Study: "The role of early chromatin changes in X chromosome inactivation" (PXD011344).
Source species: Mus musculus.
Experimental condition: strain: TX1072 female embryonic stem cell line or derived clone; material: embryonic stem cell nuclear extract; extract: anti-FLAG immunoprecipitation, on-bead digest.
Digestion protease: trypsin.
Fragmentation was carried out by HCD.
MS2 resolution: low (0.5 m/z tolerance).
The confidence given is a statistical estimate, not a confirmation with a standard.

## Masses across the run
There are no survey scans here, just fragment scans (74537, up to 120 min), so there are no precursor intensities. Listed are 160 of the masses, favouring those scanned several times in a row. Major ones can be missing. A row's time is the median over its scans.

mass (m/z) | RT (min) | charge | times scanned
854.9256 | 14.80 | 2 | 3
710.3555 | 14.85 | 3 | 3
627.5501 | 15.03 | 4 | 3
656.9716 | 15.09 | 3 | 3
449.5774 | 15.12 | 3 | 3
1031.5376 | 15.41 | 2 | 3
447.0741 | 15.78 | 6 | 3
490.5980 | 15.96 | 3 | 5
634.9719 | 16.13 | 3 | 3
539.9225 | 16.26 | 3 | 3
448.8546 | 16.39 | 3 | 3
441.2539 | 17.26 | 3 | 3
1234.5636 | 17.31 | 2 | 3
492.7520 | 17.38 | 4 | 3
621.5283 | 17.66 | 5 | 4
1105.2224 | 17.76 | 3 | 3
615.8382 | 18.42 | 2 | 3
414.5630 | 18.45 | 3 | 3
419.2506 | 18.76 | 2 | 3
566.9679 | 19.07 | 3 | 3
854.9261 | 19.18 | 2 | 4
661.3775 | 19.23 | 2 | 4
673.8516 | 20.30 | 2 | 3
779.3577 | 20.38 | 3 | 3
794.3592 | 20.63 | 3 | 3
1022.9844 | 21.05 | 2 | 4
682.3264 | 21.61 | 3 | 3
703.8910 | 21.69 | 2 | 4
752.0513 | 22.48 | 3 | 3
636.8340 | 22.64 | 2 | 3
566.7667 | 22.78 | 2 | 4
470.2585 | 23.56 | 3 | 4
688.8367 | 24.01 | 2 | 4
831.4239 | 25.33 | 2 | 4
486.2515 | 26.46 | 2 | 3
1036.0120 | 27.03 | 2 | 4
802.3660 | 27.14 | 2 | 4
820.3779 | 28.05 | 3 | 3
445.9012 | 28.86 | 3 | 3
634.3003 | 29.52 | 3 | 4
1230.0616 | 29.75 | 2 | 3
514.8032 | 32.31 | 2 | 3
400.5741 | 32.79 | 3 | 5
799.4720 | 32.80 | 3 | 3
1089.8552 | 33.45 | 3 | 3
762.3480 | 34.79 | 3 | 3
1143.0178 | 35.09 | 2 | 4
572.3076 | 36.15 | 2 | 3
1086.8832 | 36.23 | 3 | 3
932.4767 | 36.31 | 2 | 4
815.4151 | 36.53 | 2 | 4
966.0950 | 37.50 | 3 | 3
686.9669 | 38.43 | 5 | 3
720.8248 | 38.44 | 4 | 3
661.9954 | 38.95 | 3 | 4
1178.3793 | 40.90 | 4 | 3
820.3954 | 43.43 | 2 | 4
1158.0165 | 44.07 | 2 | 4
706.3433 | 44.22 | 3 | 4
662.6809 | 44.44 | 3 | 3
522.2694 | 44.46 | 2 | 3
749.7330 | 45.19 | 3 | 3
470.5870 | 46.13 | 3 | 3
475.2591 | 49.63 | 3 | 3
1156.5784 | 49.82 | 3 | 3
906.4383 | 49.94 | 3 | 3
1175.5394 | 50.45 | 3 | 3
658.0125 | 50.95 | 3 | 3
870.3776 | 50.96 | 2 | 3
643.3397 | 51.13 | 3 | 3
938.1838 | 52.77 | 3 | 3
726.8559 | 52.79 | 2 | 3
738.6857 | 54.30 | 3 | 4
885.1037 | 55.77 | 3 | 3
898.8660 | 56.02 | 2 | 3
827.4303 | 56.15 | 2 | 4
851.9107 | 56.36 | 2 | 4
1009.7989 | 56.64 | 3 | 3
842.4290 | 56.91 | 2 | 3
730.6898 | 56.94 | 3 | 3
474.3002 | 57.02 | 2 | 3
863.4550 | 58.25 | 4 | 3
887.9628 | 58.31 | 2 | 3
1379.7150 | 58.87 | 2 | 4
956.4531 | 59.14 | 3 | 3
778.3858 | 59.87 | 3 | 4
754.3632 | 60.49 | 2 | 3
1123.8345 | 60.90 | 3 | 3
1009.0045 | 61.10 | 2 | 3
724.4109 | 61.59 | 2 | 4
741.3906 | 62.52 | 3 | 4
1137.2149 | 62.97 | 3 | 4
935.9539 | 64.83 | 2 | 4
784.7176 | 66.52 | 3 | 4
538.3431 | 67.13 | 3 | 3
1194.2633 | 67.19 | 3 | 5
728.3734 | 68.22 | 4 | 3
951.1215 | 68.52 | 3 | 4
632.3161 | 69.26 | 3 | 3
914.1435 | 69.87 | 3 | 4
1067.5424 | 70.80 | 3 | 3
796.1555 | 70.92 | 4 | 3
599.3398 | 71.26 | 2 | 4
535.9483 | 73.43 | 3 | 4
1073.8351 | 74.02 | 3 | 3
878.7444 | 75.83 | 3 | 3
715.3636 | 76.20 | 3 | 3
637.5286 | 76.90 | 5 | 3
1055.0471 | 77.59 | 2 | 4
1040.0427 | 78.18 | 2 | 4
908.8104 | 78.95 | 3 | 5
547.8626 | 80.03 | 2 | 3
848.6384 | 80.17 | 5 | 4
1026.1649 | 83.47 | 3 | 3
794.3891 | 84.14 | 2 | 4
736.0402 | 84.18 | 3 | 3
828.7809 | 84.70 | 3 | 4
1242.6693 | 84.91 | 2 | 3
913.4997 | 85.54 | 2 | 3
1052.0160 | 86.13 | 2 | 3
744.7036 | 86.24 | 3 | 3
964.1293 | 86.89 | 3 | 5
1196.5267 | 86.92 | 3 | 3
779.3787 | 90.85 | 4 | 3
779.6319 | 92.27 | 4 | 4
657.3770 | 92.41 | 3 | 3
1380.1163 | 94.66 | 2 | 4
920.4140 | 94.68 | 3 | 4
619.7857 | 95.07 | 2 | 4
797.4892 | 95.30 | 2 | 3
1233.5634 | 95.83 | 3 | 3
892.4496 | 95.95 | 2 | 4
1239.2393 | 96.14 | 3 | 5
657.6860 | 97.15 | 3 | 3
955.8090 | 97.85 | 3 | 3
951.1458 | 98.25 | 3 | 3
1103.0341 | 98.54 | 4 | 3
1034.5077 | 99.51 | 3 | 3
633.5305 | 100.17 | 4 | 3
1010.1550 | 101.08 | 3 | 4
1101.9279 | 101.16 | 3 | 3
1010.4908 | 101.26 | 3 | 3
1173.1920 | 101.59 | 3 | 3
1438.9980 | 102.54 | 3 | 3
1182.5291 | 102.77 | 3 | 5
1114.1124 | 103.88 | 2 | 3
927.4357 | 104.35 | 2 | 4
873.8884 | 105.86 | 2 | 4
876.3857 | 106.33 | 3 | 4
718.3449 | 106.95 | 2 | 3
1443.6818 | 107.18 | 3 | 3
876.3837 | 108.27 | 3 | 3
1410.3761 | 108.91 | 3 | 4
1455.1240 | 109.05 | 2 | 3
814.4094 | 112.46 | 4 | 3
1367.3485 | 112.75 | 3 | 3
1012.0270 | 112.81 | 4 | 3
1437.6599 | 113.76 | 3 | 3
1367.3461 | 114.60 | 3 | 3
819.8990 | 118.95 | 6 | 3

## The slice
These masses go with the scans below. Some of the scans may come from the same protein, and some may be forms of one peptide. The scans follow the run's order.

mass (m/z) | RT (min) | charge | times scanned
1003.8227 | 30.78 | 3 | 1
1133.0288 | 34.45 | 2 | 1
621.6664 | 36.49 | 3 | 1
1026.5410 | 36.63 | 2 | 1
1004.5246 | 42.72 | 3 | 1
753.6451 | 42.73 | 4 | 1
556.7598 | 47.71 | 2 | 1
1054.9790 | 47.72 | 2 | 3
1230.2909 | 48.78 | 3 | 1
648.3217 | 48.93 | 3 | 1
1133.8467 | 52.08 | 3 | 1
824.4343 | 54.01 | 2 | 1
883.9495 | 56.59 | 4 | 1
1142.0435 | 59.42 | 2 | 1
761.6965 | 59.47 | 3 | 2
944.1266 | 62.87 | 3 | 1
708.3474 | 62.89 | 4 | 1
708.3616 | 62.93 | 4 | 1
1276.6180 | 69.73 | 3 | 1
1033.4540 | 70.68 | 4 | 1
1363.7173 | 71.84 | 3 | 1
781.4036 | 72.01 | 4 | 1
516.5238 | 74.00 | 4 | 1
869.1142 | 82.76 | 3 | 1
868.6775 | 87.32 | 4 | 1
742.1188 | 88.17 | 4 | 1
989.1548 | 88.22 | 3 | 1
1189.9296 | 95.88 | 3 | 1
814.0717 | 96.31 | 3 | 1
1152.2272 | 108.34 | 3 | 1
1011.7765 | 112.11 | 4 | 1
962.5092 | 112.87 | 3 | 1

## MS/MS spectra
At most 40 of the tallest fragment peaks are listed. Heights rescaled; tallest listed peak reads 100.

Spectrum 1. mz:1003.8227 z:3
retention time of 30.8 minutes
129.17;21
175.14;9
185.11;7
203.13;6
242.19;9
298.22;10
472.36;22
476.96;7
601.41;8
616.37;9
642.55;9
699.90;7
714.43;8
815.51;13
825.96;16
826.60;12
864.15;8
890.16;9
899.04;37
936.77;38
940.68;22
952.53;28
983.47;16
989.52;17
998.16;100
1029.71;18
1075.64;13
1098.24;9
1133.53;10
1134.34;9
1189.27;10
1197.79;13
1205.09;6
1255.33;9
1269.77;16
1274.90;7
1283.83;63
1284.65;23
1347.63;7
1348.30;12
Match: TTLKGDQSWITKHDDSEDHTIEPLSR (confident)
Peak identities: 175.14 -> y1, 185.11 -> b2-H2O, 203.13 -> b2, 298.22 -> b3-H2O, 472.36 -> y4, 476.96 -> y8 2+, 601.41 -> y5, 616.37 -> b6, 642.55 -> y11 2+ or b17-H2O 3+, 699.90 -> y12 2+, 714.43 -> y6, 815.51 -> y7, 825.96 -> y14 2+, 864.15 -> b15 2+, 890.16 -> y15 2+, 899.04 -> y23 3+, 936.77 -> y24 3+, 940.68 -> y16 2+, 952.53 -> y8, 989.52 -> a9, 998.16 -> precursor-H2O 3+, 1029.71 -> b18 2+, 1098.24 -> b19 2+, 1133.53 -> y19 2+, 1197.79 -> y20 2+, 1205.09 -> b21 2+, 1255.33 -> y21 2+, 1269.77 -> b22 2+, 1274.90 -> y22-H2O 2+, 1283.83 -> y22 2+ or y11, 1347.63 -> y23 2+

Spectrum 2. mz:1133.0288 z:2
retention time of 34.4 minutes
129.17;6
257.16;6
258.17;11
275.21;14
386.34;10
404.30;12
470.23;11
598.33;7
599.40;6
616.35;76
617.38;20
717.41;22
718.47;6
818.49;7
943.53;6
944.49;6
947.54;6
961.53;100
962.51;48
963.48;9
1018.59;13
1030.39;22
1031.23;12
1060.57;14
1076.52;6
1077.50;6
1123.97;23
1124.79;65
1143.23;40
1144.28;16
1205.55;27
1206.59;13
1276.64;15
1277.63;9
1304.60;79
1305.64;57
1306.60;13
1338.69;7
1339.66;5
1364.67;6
Match: RSSISGTEEEEVPFTPDEQK (fairly confident)
Peak identities: 257.16 -> y2-H2O, 258.17 -> y2-NH3, 275.21 -> y2, 386.34 -> y3-H2O, 404.30 -> y3, 598.33 -> y5-H2O, 616.35 -> y5, 617.38 -> y5 iso1, 717.41 -> y6, 718.47 -> y6 iso1, 818.49 -> b8, 943.53 -> y8-H2O, 947.54 -> b9, 961.53 -> y8, 962.51 -> y8 iso1, 1060.57 -> y9, 1076.52 -> b10, 1123.97 -> precursor-H2O 2+, 1205.55 -> b11, 1206.59 -> b11 iso1, 1276.64 -> a12, 1304.60 -> b12, 1305.64 -> b12 iso1

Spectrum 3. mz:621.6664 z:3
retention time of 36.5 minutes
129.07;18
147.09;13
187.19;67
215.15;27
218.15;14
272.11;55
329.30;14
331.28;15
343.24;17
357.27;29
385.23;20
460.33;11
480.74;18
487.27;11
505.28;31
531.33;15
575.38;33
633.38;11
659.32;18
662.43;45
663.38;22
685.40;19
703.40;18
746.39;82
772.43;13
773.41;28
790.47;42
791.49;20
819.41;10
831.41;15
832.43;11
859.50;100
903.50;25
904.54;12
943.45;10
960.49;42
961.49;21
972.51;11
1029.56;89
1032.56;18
Match: KTTSSPTQELQSPFLAK (confident)
Peak identities: 129.07 -> y1-H2O, 147.09 -> y1, 218.15 -> y2, 331.28 -> y3, 460.33 -> y4-H2O, 480.74 -> b9 2+, 487.27 -> b5-H2O, 505.28 -> b5, 575.38 -> y5, 662.43 -> y6, 663.38 -> y6 iso1, 685.40 -> b7-H2O, 703.40 -> b7, 772.43 -> y7-H2O, 773.41 -> y7-NH3, 790.47 -> y7, 791.49 -> y7 iso1, 831.41 -> b8, 903.50 -> y8, 904.54 -> y8 iso1, 943.45 -> b9-NH3, 960.49 -> b9, 961.49 -> b9 iso1, 1032.56 -> y9

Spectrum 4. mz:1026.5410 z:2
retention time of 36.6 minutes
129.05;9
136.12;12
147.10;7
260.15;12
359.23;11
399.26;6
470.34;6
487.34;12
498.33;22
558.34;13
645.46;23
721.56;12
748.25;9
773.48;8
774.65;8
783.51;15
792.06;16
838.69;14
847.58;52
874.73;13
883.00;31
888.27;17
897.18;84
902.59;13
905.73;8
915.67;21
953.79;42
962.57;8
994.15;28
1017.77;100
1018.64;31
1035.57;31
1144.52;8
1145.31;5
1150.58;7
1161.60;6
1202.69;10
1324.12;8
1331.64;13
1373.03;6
Match: RELVFKEDGQEYAQVIK (confident)
Peak identities: 129.05 -> a1 or y1-H2O, 136.12 -> imm Y, 147.10 -> y1, 260.15 -> y2, 359.23 -> y3, 399.26 -> b3, 487.34 -> y4, 498.33 -> b4, 558.34 -> y5, 645.46 -> b5, 721.56 -> y6, 773.48 -> b6, 783.51 -> b13 2+, 847.58 -> b14 2+, 897.18 -> b15 2+, 902.59 -> b7, 953.79 -> b16 2+, 1017.77 -> precursor-H2O 2+, 1035.57 -> y9, 1150.58 -> y10, 1202.69 -> b10, 1331.64 -> b11

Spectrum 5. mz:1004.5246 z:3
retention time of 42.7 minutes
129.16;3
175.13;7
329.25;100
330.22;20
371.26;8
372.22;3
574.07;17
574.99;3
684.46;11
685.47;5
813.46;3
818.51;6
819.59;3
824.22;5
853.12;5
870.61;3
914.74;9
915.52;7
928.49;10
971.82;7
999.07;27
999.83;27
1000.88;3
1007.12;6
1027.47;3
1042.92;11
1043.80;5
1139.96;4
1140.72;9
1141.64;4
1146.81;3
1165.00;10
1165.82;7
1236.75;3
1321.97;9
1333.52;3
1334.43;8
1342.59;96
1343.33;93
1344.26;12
Match: RVDVVDEDVLPEKNQEPPALARPDPGR (fairly confident)
Peak identities: 129.16 -> a1, 175.13 -> y1, 329.25 -> y3, 371.26 -> b3, 372.22 -> b3 iso1, 574.07 -> y11 2+, 684.46 -> b6, 685.47 -> b6 iso1, 813.46 -> b7, 928.49 -> b8, 1027.47 -> b9, 1042.92 -> y19 2+, 1140.72 -> b10, 1141.64 -> b10 iso1, 1146.81 -> y11, 1165.00 -> y21 2+, 1342.59 -> b24 2+

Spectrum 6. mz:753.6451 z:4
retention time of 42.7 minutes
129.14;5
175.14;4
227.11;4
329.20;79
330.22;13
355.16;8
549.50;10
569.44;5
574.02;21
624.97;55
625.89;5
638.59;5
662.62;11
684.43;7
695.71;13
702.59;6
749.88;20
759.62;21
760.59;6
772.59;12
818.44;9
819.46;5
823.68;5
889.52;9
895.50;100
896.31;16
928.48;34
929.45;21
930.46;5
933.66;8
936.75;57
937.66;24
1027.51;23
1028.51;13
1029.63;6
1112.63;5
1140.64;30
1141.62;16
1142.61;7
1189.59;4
The same neutral mass as scan 5, in a different charge state and at about the same time. Shared peaks include that scan's b6, b8, b9, b10, y1 and y3.
Match: RVDVVDEDVLPEKNQEPPALARPDPGR (confident)
Peak identities: 129.14 -> a1, 175.14 -> y1, 329.20 -> y3, 549.50 -> y15 3+, 569.44 -> b5, 574.02 -> y11 2+ or b15-H2O 3+, 624.97 -> y17 3+, 638.59 -> y12 2+, 662.62 -> y18 3+, 684.43 -> b6, 695.71 -> y19 3+, 702.59 -> y13 2+, 759.62 -> y14 2+, 772.59 -> b21 3+, 823.68 -> y15 2+, 895.50 -> b24 3+, 928.48 -> b8, 929.45 -> b8 iso1, 933.66 -> b16 2+, 936.75 -> y17 2+, 1027.51 -> b9, 1028.51 -> b9 iso1, 1112.63 -> a10, 1140.64 -> b10, 1141.62 -> b10 iso1

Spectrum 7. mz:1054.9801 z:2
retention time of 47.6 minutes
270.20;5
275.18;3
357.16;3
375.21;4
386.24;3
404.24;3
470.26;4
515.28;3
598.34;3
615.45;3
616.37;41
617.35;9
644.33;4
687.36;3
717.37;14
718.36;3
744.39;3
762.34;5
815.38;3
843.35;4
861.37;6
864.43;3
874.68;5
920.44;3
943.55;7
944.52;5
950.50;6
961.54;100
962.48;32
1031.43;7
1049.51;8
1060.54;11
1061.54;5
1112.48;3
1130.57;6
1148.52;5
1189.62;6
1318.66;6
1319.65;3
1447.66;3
Against scan 2, the neutral mass is about 156.10 Da lighter. Recurring here: scan 2's y2, y5, y6, y8 and y9. Shifted by that mass: scan 2's b10 to 920.44 (b9 here), b11 to 1049.51 (b10 here), b12 to 1148.52 (b11 here).
Match: SSISGTEEEEVPFTPDEQK (confident)
Peak identities: 270.20 -> b3-H2O, 275.18 -> y2, 357.16 -> b4-H2O, 375.21 -> b4, 386.24 -> y3-H2O, 515.28 -> b6-H2O, 598.34 -> y5-H2O, 616.37 -> y5, 617.35 -> y5 iso1, 644.33 -> b7-H2O, 717.37 -> y6, 718.36 -> y6 iso1, 864.43 -> y7, 920.44 -> b9, 943.55 -> y8-H2O, 961.54 -> y8, 962.48 -> y8 iso1, 1031.43 -> b10-H2O, 1049.51 -> b10, 1060.54 -> y9, 1061.54 -> y9 iso1, 1130.57 -> b11-H2O, 1148.52 -> b11, 1189.62 -> y10, 1318.66 -> y11, 1319.65 -> y11 iso1, 1447.66 -> y12

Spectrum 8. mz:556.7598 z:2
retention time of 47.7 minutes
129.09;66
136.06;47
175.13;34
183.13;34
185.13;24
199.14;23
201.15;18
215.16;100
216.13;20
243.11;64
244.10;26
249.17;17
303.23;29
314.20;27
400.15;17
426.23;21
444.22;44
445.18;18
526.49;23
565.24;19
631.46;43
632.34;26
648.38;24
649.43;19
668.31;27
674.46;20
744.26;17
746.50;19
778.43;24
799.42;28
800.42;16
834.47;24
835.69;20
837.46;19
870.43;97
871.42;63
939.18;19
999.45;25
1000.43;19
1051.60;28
Match: LEAMCFDGVK (confident)
Peak identities: 129.09 -> y1-H2O, 215.16 -> a2, 243.11 -> b2, 303.23 -> y3, 314.20 -> b3, 400.15 -> y7 2+ or y4-H2O, 565.24 -> y5, 668.31 -> y6, 799.42 -> y7, 800.42 -> y7 iso1, 870.43 -> y8, 871.42 -> y8 iso1, 999.45 -> y9, 1000.43 -> y9 iso1

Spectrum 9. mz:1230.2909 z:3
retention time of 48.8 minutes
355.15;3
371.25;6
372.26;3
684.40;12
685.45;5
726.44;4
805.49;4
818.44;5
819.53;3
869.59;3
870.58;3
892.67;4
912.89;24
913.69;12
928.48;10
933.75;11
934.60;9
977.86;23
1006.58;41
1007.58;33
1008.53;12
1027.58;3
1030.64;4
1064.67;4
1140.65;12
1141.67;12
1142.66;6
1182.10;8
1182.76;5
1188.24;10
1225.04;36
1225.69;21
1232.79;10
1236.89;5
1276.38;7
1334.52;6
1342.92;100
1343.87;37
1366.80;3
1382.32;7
Match: RVDVVDEDVLPEKNQEPPALARPDPGLSSSTTEK (fairly confident)
Peak identities: 371.25 -> b3, 684.40 -> b6, 685.45 -> b6 iso1, 912.89 -> y18 2+, 928.48 -> b8, 933.75 -> b16 2+, 1006.58 -> y10, 1007.58 -> y10 iso1, 1027.58 -> b9, 1030.64 -> b18 2+, 1140.65 -> b10, 1366.80 -> b12

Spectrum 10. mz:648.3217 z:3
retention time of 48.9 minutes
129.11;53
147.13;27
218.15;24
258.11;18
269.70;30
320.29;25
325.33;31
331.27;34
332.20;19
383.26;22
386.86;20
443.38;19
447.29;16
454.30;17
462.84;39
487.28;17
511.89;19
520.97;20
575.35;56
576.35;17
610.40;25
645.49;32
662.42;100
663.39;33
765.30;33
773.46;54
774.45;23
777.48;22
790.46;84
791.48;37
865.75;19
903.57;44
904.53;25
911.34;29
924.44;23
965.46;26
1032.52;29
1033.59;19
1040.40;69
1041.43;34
Compared with scan 3, the neutral mass is about 79.97 Da heavier. The peaks in common include that scan's y1, y2, y3, y5, y6, y7, y8 and y9. Moved by the same mass, divided by the ion's charge: that scan's b8 to 911.34, b9 to 1040.40, b9 2+ to 520.97.
Match: KTTSS[+79.9663]PTQELQSPFLAK (leaning) / KTTS[+79.9663]SPTQELQSPFLAK (doubtful) / KTT[+79.9663]SSPTQELQSPFLAK (doubtful) / KT[+79.9663]TSSPTQELQSPFLAK (doubtful)
Peak identities (first sequence): 129.11 -> y1-H2O, 147.13 -> y1, 218.15 -> y2, 331.27 -> y3, 443.38 -> y8-H2O 2+, 447.29 -> b8-H2O 2+, 487.28 -> b5-H3PO4, 511.89 -> b9-H2O 2+, 520.97 -> b9 2+, 575.35 -> y5, 576.35 -> y5 iso1, 662.42 -> y6, 663.39 -> y6 iso1, 765.30 -> b7-H2O, 773.46 -> y7-NH3, 774.45 -> y7-NH3 iso1, 790.46 -> y7, 791.48 -> y7 iso1, 903.57 -> y8, 904.53 -> y8 iso1, 911.34 -> b8, 1032.52 -> y9, 1033.59 -> y9 iso1, 1040.40 -> b9, 1041.43 -> b9 iso1

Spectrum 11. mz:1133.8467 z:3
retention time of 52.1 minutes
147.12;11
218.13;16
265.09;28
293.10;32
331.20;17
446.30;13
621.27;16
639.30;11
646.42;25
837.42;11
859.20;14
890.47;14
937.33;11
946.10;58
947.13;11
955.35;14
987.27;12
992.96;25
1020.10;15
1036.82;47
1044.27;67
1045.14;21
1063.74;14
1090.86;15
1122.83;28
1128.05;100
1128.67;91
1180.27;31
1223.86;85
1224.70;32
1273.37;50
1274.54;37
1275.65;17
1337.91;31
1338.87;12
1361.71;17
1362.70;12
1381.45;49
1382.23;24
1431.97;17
Match: EYMNTSEVSSGKPVSSHCDSPSSIEDSLDLAK (confident)
Peak identities: 147.12 -> y1, 218.13 -> y2, 265.09 -> a2, 293.10 -> b2, 331.20 -> y3, 446.30 -> y4, 621.27 -> b5-H2O, 639.30 -> b5, 646.42 -> y6, 837.42 -> b24 3+ or b7-H2O, 859.20 -> y16 2+, 890.47 -> y8, 937.33 -> b8-NH3, 946.10 -> y18 2+, 992.96 -> y29 3+, 1020.10 -> b19 2+, 1036.82 -> y30 3+, 1044.27 -> y20 2+, 1063.74 -> b20 2+, 1090.86 -> y31 3+, 1128.05 -> precursor-H2O 3+, 1180.27 -> y23 2+, 1223.86 -> y24 2+, 1273.37 -> y25 2+, 1337.91 -> y26 2+, 1361.71 -> y13, 1362.70 -> y13 iso1, 1381.45 -> y27 2+, 1431.97 -> y28 2+

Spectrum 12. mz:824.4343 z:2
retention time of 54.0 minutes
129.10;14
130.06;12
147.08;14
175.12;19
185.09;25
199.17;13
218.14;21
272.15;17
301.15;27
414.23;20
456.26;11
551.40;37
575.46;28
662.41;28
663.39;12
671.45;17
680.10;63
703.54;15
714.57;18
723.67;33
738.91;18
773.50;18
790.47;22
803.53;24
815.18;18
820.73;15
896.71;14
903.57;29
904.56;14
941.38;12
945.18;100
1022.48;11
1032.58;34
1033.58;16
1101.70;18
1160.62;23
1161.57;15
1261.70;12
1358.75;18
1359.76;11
Match: TTSPTQELQSPFLAK (confident)
Peak identities: 129.10 -> y1-H2O, 147.08 -> y1, 175.12 -> a2, 185.09 -> b2-H2O, 218.14 -> y2, 272.15 -> b3-H2O, 575.46 -> y5, 662.41 -> y6, 663.39 -> y6 iso1, 680.10 -> y12 2+, 714.57 -> y13-H2O 2+, 723.67 -> y13 2+, 790.47 -> y7, 903.57 -> y8, 904.56 -> y8 iso1, 1032.58 -> y9, 1033.58 -> y9 iso1, 1160.62 -> y10, 1161.57 -> y10 iso1, 1261.70 -> y11, 1358.75 -> y12, 1359.76 -> y12 iso1

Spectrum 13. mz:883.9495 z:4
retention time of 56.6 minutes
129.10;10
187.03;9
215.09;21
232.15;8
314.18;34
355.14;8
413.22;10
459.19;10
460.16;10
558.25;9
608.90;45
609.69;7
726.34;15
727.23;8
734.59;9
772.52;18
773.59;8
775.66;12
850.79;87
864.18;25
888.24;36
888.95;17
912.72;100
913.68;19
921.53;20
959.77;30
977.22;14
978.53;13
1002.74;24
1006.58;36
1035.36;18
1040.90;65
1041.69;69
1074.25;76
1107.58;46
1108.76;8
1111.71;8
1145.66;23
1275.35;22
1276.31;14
Relative to scan 9, this peptide measures about 156.08 Da lighter. Recurring here: that scan's y10 and y18 2+. Moved by the same mass: that scan's b3 to 215.09 (b2 here).
Match: VDVVDEDVLPEKNQEPPALARPDPGLSSSTTEK (confident)
Peak identities: 129.10 -> y1-H2O, 187.03 -> a2, 215.09 -> b2, 314.18 -> b3, 413.22 -> b4, 460.16 -> y4-H2O, 608.90 -> y18 3+, 772.52 -> b7 or b21 3+, 850.79 -> y24 3+, 864.18 -> y17 2+, 888.24 -> y25 3+, 912.72 -> y18 2+, 921.53 -> y26 3+, 959.77 -> y27 3+, 977.22 -> y19 2+, 1002.74 -> y28 3+, 1006.58 -> y10, 1040.90 -> y20 2+ or y29 3+, 1074.25 -> y30 3+, 1145.66 -> y32 3+, 1275.35 -> y24 2+

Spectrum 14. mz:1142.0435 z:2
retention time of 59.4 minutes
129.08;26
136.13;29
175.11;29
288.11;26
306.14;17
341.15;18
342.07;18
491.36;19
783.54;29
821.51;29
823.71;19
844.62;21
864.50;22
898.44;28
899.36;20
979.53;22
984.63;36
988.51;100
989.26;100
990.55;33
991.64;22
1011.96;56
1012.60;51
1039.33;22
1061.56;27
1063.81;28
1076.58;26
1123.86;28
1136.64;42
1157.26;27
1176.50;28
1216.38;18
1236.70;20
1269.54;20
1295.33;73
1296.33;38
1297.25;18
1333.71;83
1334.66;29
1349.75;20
Match: MEPTLSQYPHDYPYSLVSR (fairly confident)
Peak identities: 136.13 -> imm Y, 175.11 -> y1, 821.51 -> y7, 984.63 -> y8, 1011.96 -> y17 2+ or b17 2+, 1076.58 -> y18 2+, 1236.70 -> y10, 1333.71 -> y11, 1334.66 -> y11 iso1

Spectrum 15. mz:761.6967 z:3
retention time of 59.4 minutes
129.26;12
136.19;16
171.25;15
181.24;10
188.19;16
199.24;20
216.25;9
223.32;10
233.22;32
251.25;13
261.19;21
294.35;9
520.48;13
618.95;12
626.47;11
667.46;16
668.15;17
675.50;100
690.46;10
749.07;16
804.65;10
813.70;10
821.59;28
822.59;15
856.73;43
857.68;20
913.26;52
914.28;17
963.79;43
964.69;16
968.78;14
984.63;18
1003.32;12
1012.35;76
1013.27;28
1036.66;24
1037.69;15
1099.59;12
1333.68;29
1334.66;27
Same neutral mass as scan 14, in a different charge state and at about the same time. The peaks in common include scan 14's y7, y8 and y11.
Match: MEPTLSQYPHDYPYSLVSR (confident)
Peak identities: 136.19 -> imm Y, 181.24 -> y3 2+, 233.22 -> a2, 261.19 -> b2, 618.95 -> y10 2+, 667.46 -> y11 2+, 675.50 -> y17 3+, 749.07 -> y12 2+, 821.59 -> y7, 822.59 -> y7 iso1, 856.73 -> y14 2+, 913.26 -> y15 2+, 963.79 -> y16 2+, 984.63 -> y8, 1012.35 -> y17 2+, 1099.59 -> y9, 1333.68 -> y11, 1334.66 -> y11 iso1

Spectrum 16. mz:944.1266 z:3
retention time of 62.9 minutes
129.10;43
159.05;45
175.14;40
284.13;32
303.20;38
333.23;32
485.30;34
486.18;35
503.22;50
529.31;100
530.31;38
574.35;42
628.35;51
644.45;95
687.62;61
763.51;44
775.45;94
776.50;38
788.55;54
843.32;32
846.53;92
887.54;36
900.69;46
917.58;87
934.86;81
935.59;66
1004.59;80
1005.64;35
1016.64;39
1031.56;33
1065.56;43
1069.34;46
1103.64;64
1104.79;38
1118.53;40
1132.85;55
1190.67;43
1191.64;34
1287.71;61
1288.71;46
Match: MSSEMQSLHSPLQSPWSAAFVPEKR (confident)
Peak identities: 159.05 -> imm W, 175.14 -> y1, 303.20 -> y2, 529.31 -> y4, 530.31 -> y4 iso1, 628.35 -> y5, 644.45 -> y11 2+, 775.45 -> y6, 776.50 -> y6 iso1, 846.53 -> y7, 900.69 -> y16 2+, 917.58 -> y8, 1004.59 -> y9, 1005.64 -> y9 iso1, 1031.56 -> b9, 1069.34 -> y19 2+, 1118.53 -> b10, 1190.67 -> y10, 1191.64 -> y10 iso1, 1287.71 -> y11, 1288.71 -> y11 iso1

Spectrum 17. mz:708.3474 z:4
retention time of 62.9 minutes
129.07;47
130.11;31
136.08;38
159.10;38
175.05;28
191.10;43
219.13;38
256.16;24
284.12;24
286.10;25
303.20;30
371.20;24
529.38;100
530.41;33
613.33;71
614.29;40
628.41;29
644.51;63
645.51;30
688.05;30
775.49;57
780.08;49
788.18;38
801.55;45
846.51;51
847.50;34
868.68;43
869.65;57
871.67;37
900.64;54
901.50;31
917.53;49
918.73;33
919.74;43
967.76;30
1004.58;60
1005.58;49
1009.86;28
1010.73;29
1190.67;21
The same neutral mass as scan 16, at another charge and at about the same time. Shared peaks include that scan's y5, y6, y7, y8, y9, y10, y11 2+ and y16 2+.
Match: MSSEMQSLHSPLQSPWSAAFVPEKR (confident)
Peak identities: 159.10 -> imm W, 175.05 -> y1, 191.10 -> a2, 219.13 -> b2, 303.20 -> y2, 529.38 -> y4, 530.41 -> y4 iso1, 628.41 -> y5, 644.51 -> y11 2+, 688.05 -> y12 2+, 775.49 -> y6, 846.51 -> y7, 847.50 -> y7 iso1, 871.67 -> y23 3+, 900.64 -> y16 2+, 917.53 -> y8, 918.73 -> y8 iso1, 1004.58 -> y9, 1005.58 -> y9 iso1, 1190.67 -> y10

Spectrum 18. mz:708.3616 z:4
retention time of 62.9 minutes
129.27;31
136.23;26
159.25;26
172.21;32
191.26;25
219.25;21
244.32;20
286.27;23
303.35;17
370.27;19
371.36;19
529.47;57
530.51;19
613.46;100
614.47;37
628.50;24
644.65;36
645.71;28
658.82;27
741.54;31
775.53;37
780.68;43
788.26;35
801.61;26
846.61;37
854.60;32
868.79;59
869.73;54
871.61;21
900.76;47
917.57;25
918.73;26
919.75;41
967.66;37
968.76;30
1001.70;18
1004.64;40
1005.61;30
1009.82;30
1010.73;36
Match: ISSEM[+15.9949]QSLHSPLQSPWSAAFVPEKR isolated at M+2 (fairly confident)
Peak identities: 159.25 -> imm W, 286.27 -> y2-NH3, 303.35 -> y2, 529.47 -> y4, 530.51 -> y4 iso1, 628.50 -> y5, 644.65 -> y11 2+, 775.53 -> y6, 846.61 -> y7, 900.76 -> y16 2+, 917.57 -> y8, 1004.64 -> y9, 1005.61 -> y9 iso1

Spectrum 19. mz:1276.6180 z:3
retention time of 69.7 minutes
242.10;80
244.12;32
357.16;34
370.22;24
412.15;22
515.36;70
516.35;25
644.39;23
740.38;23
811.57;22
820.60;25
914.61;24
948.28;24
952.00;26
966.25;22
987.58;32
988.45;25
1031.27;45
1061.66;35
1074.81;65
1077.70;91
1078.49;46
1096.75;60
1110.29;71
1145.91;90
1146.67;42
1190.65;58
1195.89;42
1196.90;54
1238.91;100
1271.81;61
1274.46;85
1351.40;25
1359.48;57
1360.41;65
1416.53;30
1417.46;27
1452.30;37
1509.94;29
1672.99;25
Match: GALQDGPTADANGLASVAASSAERSPGTSMNGLEEPSIAK (fairly confident)
Peak identities: 242.10 -> b3, 370.22 -> b4, 515.36 -> y5, 516.35 -> y5 iso1, 644.39 -> y6, 740.38 -> b8, 811.57 -> b9, 952.00 -> y18 2+, 987.58 -> y19 2+, 1031.27 -> y20 2+, 1074.81 -> y21 2+, 1110.29 -> y22 2+, 1145.91 -> y23 2+, 1238.91 -> y25 2+, 1274.46 -> y26 2+, 1359.48 -> y28 2+, 1416.53 -> y29 2+

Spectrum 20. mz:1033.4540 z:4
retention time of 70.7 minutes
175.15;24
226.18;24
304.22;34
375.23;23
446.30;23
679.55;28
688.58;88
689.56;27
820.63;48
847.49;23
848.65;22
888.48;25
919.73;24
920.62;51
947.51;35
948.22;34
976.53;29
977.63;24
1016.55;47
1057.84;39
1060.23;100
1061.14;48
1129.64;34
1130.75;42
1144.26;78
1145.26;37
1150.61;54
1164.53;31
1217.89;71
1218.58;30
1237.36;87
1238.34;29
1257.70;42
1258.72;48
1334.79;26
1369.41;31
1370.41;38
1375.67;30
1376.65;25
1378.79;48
Match: GASQFMGHGYQPPTYHDMLPAFMCSPQSSENQTTVER isolated at M+1 (fairly confident)
Peak identities: 175.15 -> y1, 304.22 -> y2, 688.58 -> y12 2+, 847.49 -> y7, 976.53 -> y8, 1060.23 -> b19 2+, 1144.26 -> b21 2+, 1150.61 -> y10, 1164.53 -> b11, 1217.89 -> b22 2+, 1334.79 -> b24 2+ or y35 3+, 1375.67 -> y12, 1376.65 -> y12 iso1

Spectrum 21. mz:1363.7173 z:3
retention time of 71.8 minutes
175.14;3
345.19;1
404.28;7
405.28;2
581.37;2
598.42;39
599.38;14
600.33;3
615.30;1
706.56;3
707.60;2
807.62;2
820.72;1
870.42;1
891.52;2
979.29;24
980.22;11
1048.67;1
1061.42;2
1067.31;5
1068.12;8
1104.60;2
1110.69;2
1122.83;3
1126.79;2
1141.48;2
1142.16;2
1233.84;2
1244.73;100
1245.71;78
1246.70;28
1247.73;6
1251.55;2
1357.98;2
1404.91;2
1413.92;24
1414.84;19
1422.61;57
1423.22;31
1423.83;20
Match: unassigned

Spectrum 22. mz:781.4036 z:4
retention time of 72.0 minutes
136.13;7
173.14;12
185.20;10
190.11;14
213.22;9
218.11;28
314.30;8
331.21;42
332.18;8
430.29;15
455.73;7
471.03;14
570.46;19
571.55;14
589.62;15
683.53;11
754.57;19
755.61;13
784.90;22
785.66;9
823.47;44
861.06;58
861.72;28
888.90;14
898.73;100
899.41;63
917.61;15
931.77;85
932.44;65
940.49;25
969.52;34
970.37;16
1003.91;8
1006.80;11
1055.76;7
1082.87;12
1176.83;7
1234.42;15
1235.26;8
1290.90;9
Match: NCIVLIDSTPYRQWYESHYALPLGRK (confident)
Peak identities: 136.13 -> imm Y, 190.11 -> a2, 218.11 -> b2, 314.30 -> b3-NH3, 331.21 -> b3, 430.29 -> b4, 570.46 -> y5, 683.53 -> y6, 754.57 -> y7, 823.47 -> y20 3+, 861.06 -> y21 3+, 898.73 -> y22 3+, 917.61 -> y8, 931.77 -> y23 3+, 969.52 -> y24 3+, 1003.91 -> y25 3+, 1082.87 -> y17 2+, 1176.83 -> y19 2+, 1234.42 -> y20 2+, 1290.90 -> y21 2+

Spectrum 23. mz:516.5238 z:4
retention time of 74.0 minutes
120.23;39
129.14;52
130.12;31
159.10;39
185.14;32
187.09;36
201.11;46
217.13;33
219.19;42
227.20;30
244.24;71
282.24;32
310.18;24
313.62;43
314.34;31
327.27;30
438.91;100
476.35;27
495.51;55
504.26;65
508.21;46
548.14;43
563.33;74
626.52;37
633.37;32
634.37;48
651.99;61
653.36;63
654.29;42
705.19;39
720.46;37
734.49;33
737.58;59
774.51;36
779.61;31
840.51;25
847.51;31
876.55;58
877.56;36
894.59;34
Match: MSAHNLALMFAPHVLWPK (fairly confident)
Peak identities: 120.23 -> imm F, 129.14 -> y1-H2O, 159.10 -> imm W, 219.19 -> b2, 227.20 -> y2-NH3, 244.24 -> y2, 476.35 -> b9-H2O 2+, 548.14 -> y9 2+, 779.61 -> y6, 876.55 -> y7, 877.56 -> y7 iso1

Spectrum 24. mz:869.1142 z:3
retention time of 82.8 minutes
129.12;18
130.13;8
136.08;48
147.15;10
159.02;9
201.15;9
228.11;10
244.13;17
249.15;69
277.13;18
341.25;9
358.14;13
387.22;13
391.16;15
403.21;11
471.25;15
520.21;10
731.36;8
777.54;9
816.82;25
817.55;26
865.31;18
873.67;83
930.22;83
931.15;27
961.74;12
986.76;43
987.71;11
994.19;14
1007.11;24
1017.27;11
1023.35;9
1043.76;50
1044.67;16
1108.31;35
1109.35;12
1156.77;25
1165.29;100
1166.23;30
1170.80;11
Match: YINENLIINTDELGRDCLINAAK (fairly confident)
Peak identities: 129.12 -> y1-H2O, 136.08 -> imm Y, 147.15 -> y1, 201.15 -> y2-NH3, 249.15 -> a2, 277.13 -> b2, 391.16 -> b3, 403.21 -> y4, 520.21 -> b4, 816.82 -> y15 2+, 873.67 -> y16 2+, 930.22 -> y17 2+, 986.76 -> y18 2+, 1043.76 -> y19 2+, 1108.31 -> y20 2+, 1165.29 -> y21 2+

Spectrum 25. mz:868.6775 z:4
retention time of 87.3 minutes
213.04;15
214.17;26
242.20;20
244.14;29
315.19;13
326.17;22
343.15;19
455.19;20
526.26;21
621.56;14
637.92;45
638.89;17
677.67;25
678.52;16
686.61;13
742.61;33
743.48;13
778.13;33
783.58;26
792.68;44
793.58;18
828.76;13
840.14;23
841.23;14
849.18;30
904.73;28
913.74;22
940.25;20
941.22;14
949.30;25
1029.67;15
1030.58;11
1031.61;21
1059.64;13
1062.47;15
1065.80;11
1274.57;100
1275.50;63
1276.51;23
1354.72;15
Match: QITPPTAELHLVAPDLEALSTPDSCEENNAAPK (fairly confident)
Peak identities: 214.17 -> a2, 242.20 -> b2, 244.14 -> y2, 315.19 -> y3, 326.17 -> b3-NH3, 343.15 -> b3, 637.92 -> y12 2+, 686.61 -> b13 2+, 792.68 -> b15 2+, 840.14 -> b16-H2O 2+, 849.18 -> b16 2+, 904.73 -> b17-H2O 2+, 913.74 -> b17 2+, 949.30 -> b18 2+, 1062.47 -> y10, 1274.57 -> y12, 1275.50 -> y12 iso1, 1354.72 -> b13-NH3

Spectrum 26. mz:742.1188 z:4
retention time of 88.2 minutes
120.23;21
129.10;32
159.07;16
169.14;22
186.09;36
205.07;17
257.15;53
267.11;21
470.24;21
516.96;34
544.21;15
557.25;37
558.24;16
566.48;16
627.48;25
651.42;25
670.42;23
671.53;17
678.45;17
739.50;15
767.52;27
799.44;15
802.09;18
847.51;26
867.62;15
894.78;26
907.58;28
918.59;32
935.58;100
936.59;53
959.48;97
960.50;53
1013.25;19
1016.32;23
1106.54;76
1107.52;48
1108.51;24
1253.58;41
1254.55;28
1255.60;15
Match: AGGVGGLRVPAPVTMDSFFFGCELSGHTR (confident)
Peak identities: 120.23 -> imm F, 129.10 -> b2, 169.14 -> b3-NH3, 186.09 -> b3, 267.11 -> b4-H2O, 470.24 -> y4, 516.96 -> b12 2+, 557.25 -> y5, 558.24 -> y5 iso1, 566.48 -> b13 2+, 627.48 -> y11 2+, 651.42 -> b8-NH3, 670.42 -> y6, 739.50 -> a9, 767.52 -> b9, 799.44 -> y7, 802.09 -> y14 2+, 847.51 -> b10-NH3, 867.62 -> y15 2+, 894.78 -> y25 3+, 907.58 -> a11, 935.58 -> b11, 936.59 -> b11 iso1, 959.48 -> y9, 960.50 -> y9 iso1, 1016.32 -> y18 2+, 1106.54 -> y10, 1107.52 -> y10 iso1, 1253.58 -> y11, 1254.55 -> y11 iso1

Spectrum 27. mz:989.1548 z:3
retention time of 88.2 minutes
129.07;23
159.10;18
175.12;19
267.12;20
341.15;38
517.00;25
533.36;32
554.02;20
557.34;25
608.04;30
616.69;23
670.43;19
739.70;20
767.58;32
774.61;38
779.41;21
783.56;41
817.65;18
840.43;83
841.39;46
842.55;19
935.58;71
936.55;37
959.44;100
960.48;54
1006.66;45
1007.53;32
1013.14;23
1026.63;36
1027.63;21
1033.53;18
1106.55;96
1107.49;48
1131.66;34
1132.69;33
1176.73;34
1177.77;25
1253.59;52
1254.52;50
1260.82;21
Same neutral mass as scan 26, in a different charge state and at about the same time. Recurring here: that scan's b9, b11, b12 2+, y5, y6, y9, y10 and y11.
Match: AGGVGGLRVPAPVTMDSFFFGCELSGHTR (confident)
Peak identities: 129.07 -> b2, 175.12 -> y1, 267.12 -> b4-H2O, 517.00 -> b12 2+, 554.02 -> y10 2+, 557.34 -> y5, 608.04 -> b14-H2O 2+, 616.69 -> b14 2+, 670.43 -> y6, 739.70 -> b16 2+, 767.58 -> b9, 774.61 -> b17-H2O 2+, 783.56 -> b17 2+, 935.58 -> b11, 936.55 -> b11 iso1, 959.44 -> y9, 960.48 -> y9 iso1, 1106.55 -> y10, 1107.49 -> y10 iso1, 1131.66 -> b13, 1253.59 -> y11, 1254.52 -> y11 iso1

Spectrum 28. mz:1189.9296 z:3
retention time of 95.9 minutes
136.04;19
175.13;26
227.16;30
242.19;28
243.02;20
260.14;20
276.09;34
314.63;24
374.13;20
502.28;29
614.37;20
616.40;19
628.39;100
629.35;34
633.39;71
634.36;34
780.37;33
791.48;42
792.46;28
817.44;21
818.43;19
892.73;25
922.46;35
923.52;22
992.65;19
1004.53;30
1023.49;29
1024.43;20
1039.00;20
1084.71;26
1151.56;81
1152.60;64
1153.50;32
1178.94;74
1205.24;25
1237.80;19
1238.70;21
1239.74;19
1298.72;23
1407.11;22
Match: SVAIFTAGQESPIVLRDGNGTIYPMAKDCMGGIR (doubtful)
Peak identities: 136.04 -> imm Y, 175.13 -> y1, 1004.53 -> b10, 1084.71 -> y20 2+

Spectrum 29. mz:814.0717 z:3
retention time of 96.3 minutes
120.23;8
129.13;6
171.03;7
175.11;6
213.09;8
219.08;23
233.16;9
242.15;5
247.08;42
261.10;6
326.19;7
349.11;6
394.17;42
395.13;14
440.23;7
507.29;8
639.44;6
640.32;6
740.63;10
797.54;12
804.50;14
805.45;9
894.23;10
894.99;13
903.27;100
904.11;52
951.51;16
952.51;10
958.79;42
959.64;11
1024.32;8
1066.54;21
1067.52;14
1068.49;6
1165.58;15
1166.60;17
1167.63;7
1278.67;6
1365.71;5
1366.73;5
Match: DMFLQPDLNSLVDFSTANQKR isolated at M+1 (fairly confident)
Peak identities: 120.23 -> imm F, 175.11 -> y1, 219.08 -> a2, 247.08 -> b2, 394.17 -> b3, 395.13 -> b3 iso1, 507.29 -> b4, 740.63 -> y13 2+, 804.50 -> y7, 805.45 -> y7 iso1, 894.23 -> y16-H2O 2+, 903.27 -> y16 2+, 951.51 -> y8, 952.51 -> y8 iso1, 1066.54 -> y9, 1067.52 -> y9 iso1, 1165.58 -> y10, 1278.67 -> y11, 1365.71 -> y12, 1366.73 -> y12 iso1

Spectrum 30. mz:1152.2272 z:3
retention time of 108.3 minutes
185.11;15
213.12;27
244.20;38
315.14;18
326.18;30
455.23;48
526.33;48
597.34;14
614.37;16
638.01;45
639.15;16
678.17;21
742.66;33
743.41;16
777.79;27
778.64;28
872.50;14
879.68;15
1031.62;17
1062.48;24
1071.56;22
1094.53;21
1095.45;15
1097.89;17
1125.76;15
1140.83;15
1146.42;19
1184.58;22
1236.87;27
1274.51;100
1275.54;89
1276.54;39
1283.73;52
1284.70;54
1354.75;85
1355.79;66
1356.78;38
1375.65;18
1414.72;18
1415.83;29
Relative to scan 25, this peptide measures about 17.02 Da lighter. Recurring here: scan 25's y2, y3, y10, y12 and y12 2+. Shifted by that mass, divided by the ion's charge: that scan's b3 to 326.18, b13 2+ to 678.17.
Match: [-17.0265]-QITPPTAELHLVAPDLEALSTPDSCEENNAAPK (fairly confident)
Peak identities: 244.20 -> y2, 315.14 -> y3, 326.18 -> b3, 597.34 -> y6-NH3, 614.37 -> y6, 638.01 -> y12 2+, 678.17 -> b13 2+, 743.41 -> y7, 872.50 -> y8, 1031.62 -> b20-H2O 2+, 1062.48 -> y10, 1071.56 -> b10, 1146.42 -> precursor-H2O 3+, 1184.58 -> b11, 1274.51 -> y12, 1275.54 -> y12 iso1, 1283.73 -> b12, 1354.75 -> b13, 1355.79 -> b13 iso1, 1375.65 -> y13

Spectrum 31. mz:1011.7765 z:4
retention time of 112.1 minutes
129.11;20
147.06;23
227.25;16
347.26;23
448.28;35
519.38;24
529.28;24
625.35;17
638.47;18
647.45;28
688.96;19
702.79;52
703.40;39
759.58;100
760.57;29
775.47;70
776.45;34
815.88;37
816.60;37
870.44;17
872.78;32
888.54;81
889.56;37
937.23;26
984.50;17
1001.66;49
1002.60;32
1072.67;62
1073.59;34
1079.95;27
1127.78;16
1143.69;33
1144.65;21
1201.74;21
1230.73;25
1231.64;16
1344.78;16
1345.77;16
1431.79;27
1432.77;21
Match: TGVACSVSQAQKDELILEGNDIELVSNSAALIQQATTVK (confident)
Peak identities: 129.11 -> y1-H2O, 147.06 -> y1, 347.26 -> y3, 448.28 -> y4, 519.38 -> y5, 638.47 -> b13 2+, 647.45 -> y6, 702.79 -> b14 2+, 759.58 -> b15 2+, 775.47 -> y7, 776.45 -> y7 iso1, 815.88 -> b16 2+, 870.44 -> y8-H2O, 872.78 -> b17 2+, 888.54 -> y8, 889.56 -> y8 iso1, 937.23 -> b18 2+, 984.50 -> y9-NH3, 1001.66 -> y9, 1002.60 -> y9 iso1, 1072.67 -> y10, 1073.59 -> y10 iso1, 1079.95 -> b21 2+, 1127.78 -> b22-H2O 2+, 1143.69 -> y11, 1144.65 -> y11 iso1, 1230.73 -> y12, 1231.64 -> y12 iso1, 1344.78 -> y13, 1345.77 -> y13 iso1, 1431.79 -> y14, 1432.77 -> y14 iso1

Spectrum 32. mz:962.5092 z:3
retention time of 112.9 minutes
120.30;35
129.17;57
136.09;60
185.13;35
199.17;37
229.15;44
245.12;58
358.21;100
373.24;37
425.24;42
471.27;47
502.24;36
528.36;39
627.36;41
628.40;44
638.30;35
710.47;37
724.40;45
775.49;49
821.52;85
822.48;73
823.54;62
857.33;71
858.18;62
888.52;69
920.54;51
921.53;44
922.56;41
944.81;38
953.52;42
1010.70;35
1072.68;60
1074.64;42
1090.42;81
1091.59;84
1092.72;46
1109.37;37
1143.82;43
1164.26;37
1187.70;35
Match: DELILEGNDIELVSNSAALIQQATTVK isolated at M+1 (leaning) / DELILEGN[+0.9840]DIELVSNSAALIQQATTVK (doubtful)
Peak identities (first sequence): 129.17 -> y1-H2O, 245.12 -> b2, 358.21 -> b3, 471.27 -> b4, 775.49 -> y7, 888.52 -> y8, 1072.68 -> y10, 1143.82 -> y11

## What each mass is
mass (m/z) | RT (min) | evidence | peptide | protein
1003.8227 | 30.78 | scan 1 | TTLKGDQSWITKHDDSEDHTIEPLSR | Zfp185
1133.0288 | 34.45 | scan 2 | RSSISGTEEEEVPFTPDEQK | Zfp185
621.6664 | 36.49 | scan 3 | KTTSSPTQELQSPFLAK | Zfp185
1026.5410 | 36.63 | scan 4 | RELVFKEDGQEYAQVIK | Eif1ax (or a close relative)
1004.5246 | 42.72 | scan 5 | RVDVVDEDVLPEKNQEPPALARPDPGR | Zfp185
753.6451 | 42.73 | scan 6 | RVDVVDEDVLPEKNQEPPALARPDPGR | Zfp185
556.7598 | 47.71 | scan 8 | LEAMCFDGVK | Eif1ax
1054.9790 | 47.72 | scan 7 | SSISGTEEEEVPFTPDEQK | Zfp185
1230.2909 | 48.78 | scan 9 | RVDVVDEDVLPEKNQEPPALARPDPGLSSSTTEK | a variant or close relative of Zfp185
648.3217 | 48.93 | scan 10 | KTTSS[+79.9663]PTQELQSPFLAK (site uncertain) | Zfp185
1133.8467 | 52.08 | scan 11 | EYMNTSEVSSGKPVSSHCDSPSSIEDSLDLAK | Zfp185
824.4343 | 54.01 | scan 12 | TTSPTQELQSPFLAK | a variant or close relative of Zfp185
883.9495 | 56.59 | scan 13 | VDVVDEDVLPEKNQEPPALARPDPGLSSSTTEK | a variant or close relative of Zfp185
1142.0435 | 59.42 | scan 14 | MEPTLSQYPHDYPYSLVSR | Tmem214
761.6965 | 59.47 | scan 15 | MEPTLSQYPHDYPYSLVSR | Tmem214
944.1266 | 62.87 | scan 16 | MSSEMQSLHSPLQSPWSAAFVPEKR | a variant or close relative of Obi1
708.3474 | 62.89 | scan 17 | MSSEMQSLHSPLQSPWSAAFVPEKR | a variant or close relative of Obi1
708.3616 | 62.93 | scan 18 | ISSEM[+15.9949]QSLHSPLQSPWSAAFVPEKR isolated at M+2 | Obi1
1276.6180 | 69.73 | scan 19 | GALQDGPTADANGLASVAASSAERSPGTSMNGLEEPSIAK | Mical3
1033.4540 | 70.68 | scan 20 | GASQFMGHGYQPPTYHDMLPAFMCSPQSSENQTTVER isolated at M+1 | Prrc2b
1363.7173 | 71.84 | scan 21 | unknown | -
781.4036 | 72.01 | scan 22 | NCIVLIDSTPYRQWYESHYALPLGRK | Rps8
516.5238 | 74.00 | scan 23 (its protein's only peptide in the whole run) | MSAHNLALMFAPHVLWPK | Arhgap19 (rests on one peptide)
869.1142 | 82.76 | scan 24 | YINENLIINTDELGRDCLINAAK | Tcp1
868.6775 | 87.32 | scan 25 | QITPPTAELHLVAPDLEALSTPDSCEENNAAPK | Zfp185
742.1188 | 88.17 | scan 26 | AGGVGGLRVPAPVTMDSFFFGCELSGHTR | Npm3
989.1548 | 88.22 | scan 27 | AGGVGGLRVPAPVTMDSFFFGCELSGHTR | Npm3
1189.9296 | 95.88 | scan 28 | SVAIFTAGQESPIVLRDGNGTIYPMAKDCMGGIR (only a guess) | Ubr5, if the peptide is right
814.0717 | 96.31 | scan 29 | DMFLQPDLNSLVDFSTANQKR isolated at M+1 | Mybbp1a
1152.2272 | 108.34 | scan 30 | [-17.0265]-QITPPTAELHLVAPDLEALSTPDSCEENNAAPK | Zfp185
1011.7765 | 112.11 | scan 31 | TGVACSVSQAQKDELILEGNDIELVSNSAALIQQATTVK | Rpl9
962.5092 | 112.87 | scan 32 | DELILEGNDIELVSNSAALIQQATTVK isolated at M+1 (modification uncertain) | Rpl9

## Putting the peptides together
- Scans 1, 2, 3, 5, 6, 7, 9, 10, 11, 12, 13, 25 and 30: 10 peptides of Zinc finger protein 185 (Zfp185, G5E8W8) or of its close relatives.
- Scans 4 and 8: 2 peptides of Eukaryotic translation initiation factor 1A, X-chromosomal (Eif1ax, Q8BMJ3). These scans cover residues 24-40 and 47-56 of its 144 residues. 1 of the peptides could also come from a close relative.
- Scans 16, 17 and 18: 2 peptides of ORC ubiquitin ligase 1 (Obi1, Q8K2Y0) or of its close relatives.
- Scans 31 and 32: 2 peptides of Large ribosomal subunit protein uL6 (Rpl9, P51410). These scans cover residues 130-168 of its 192 residues.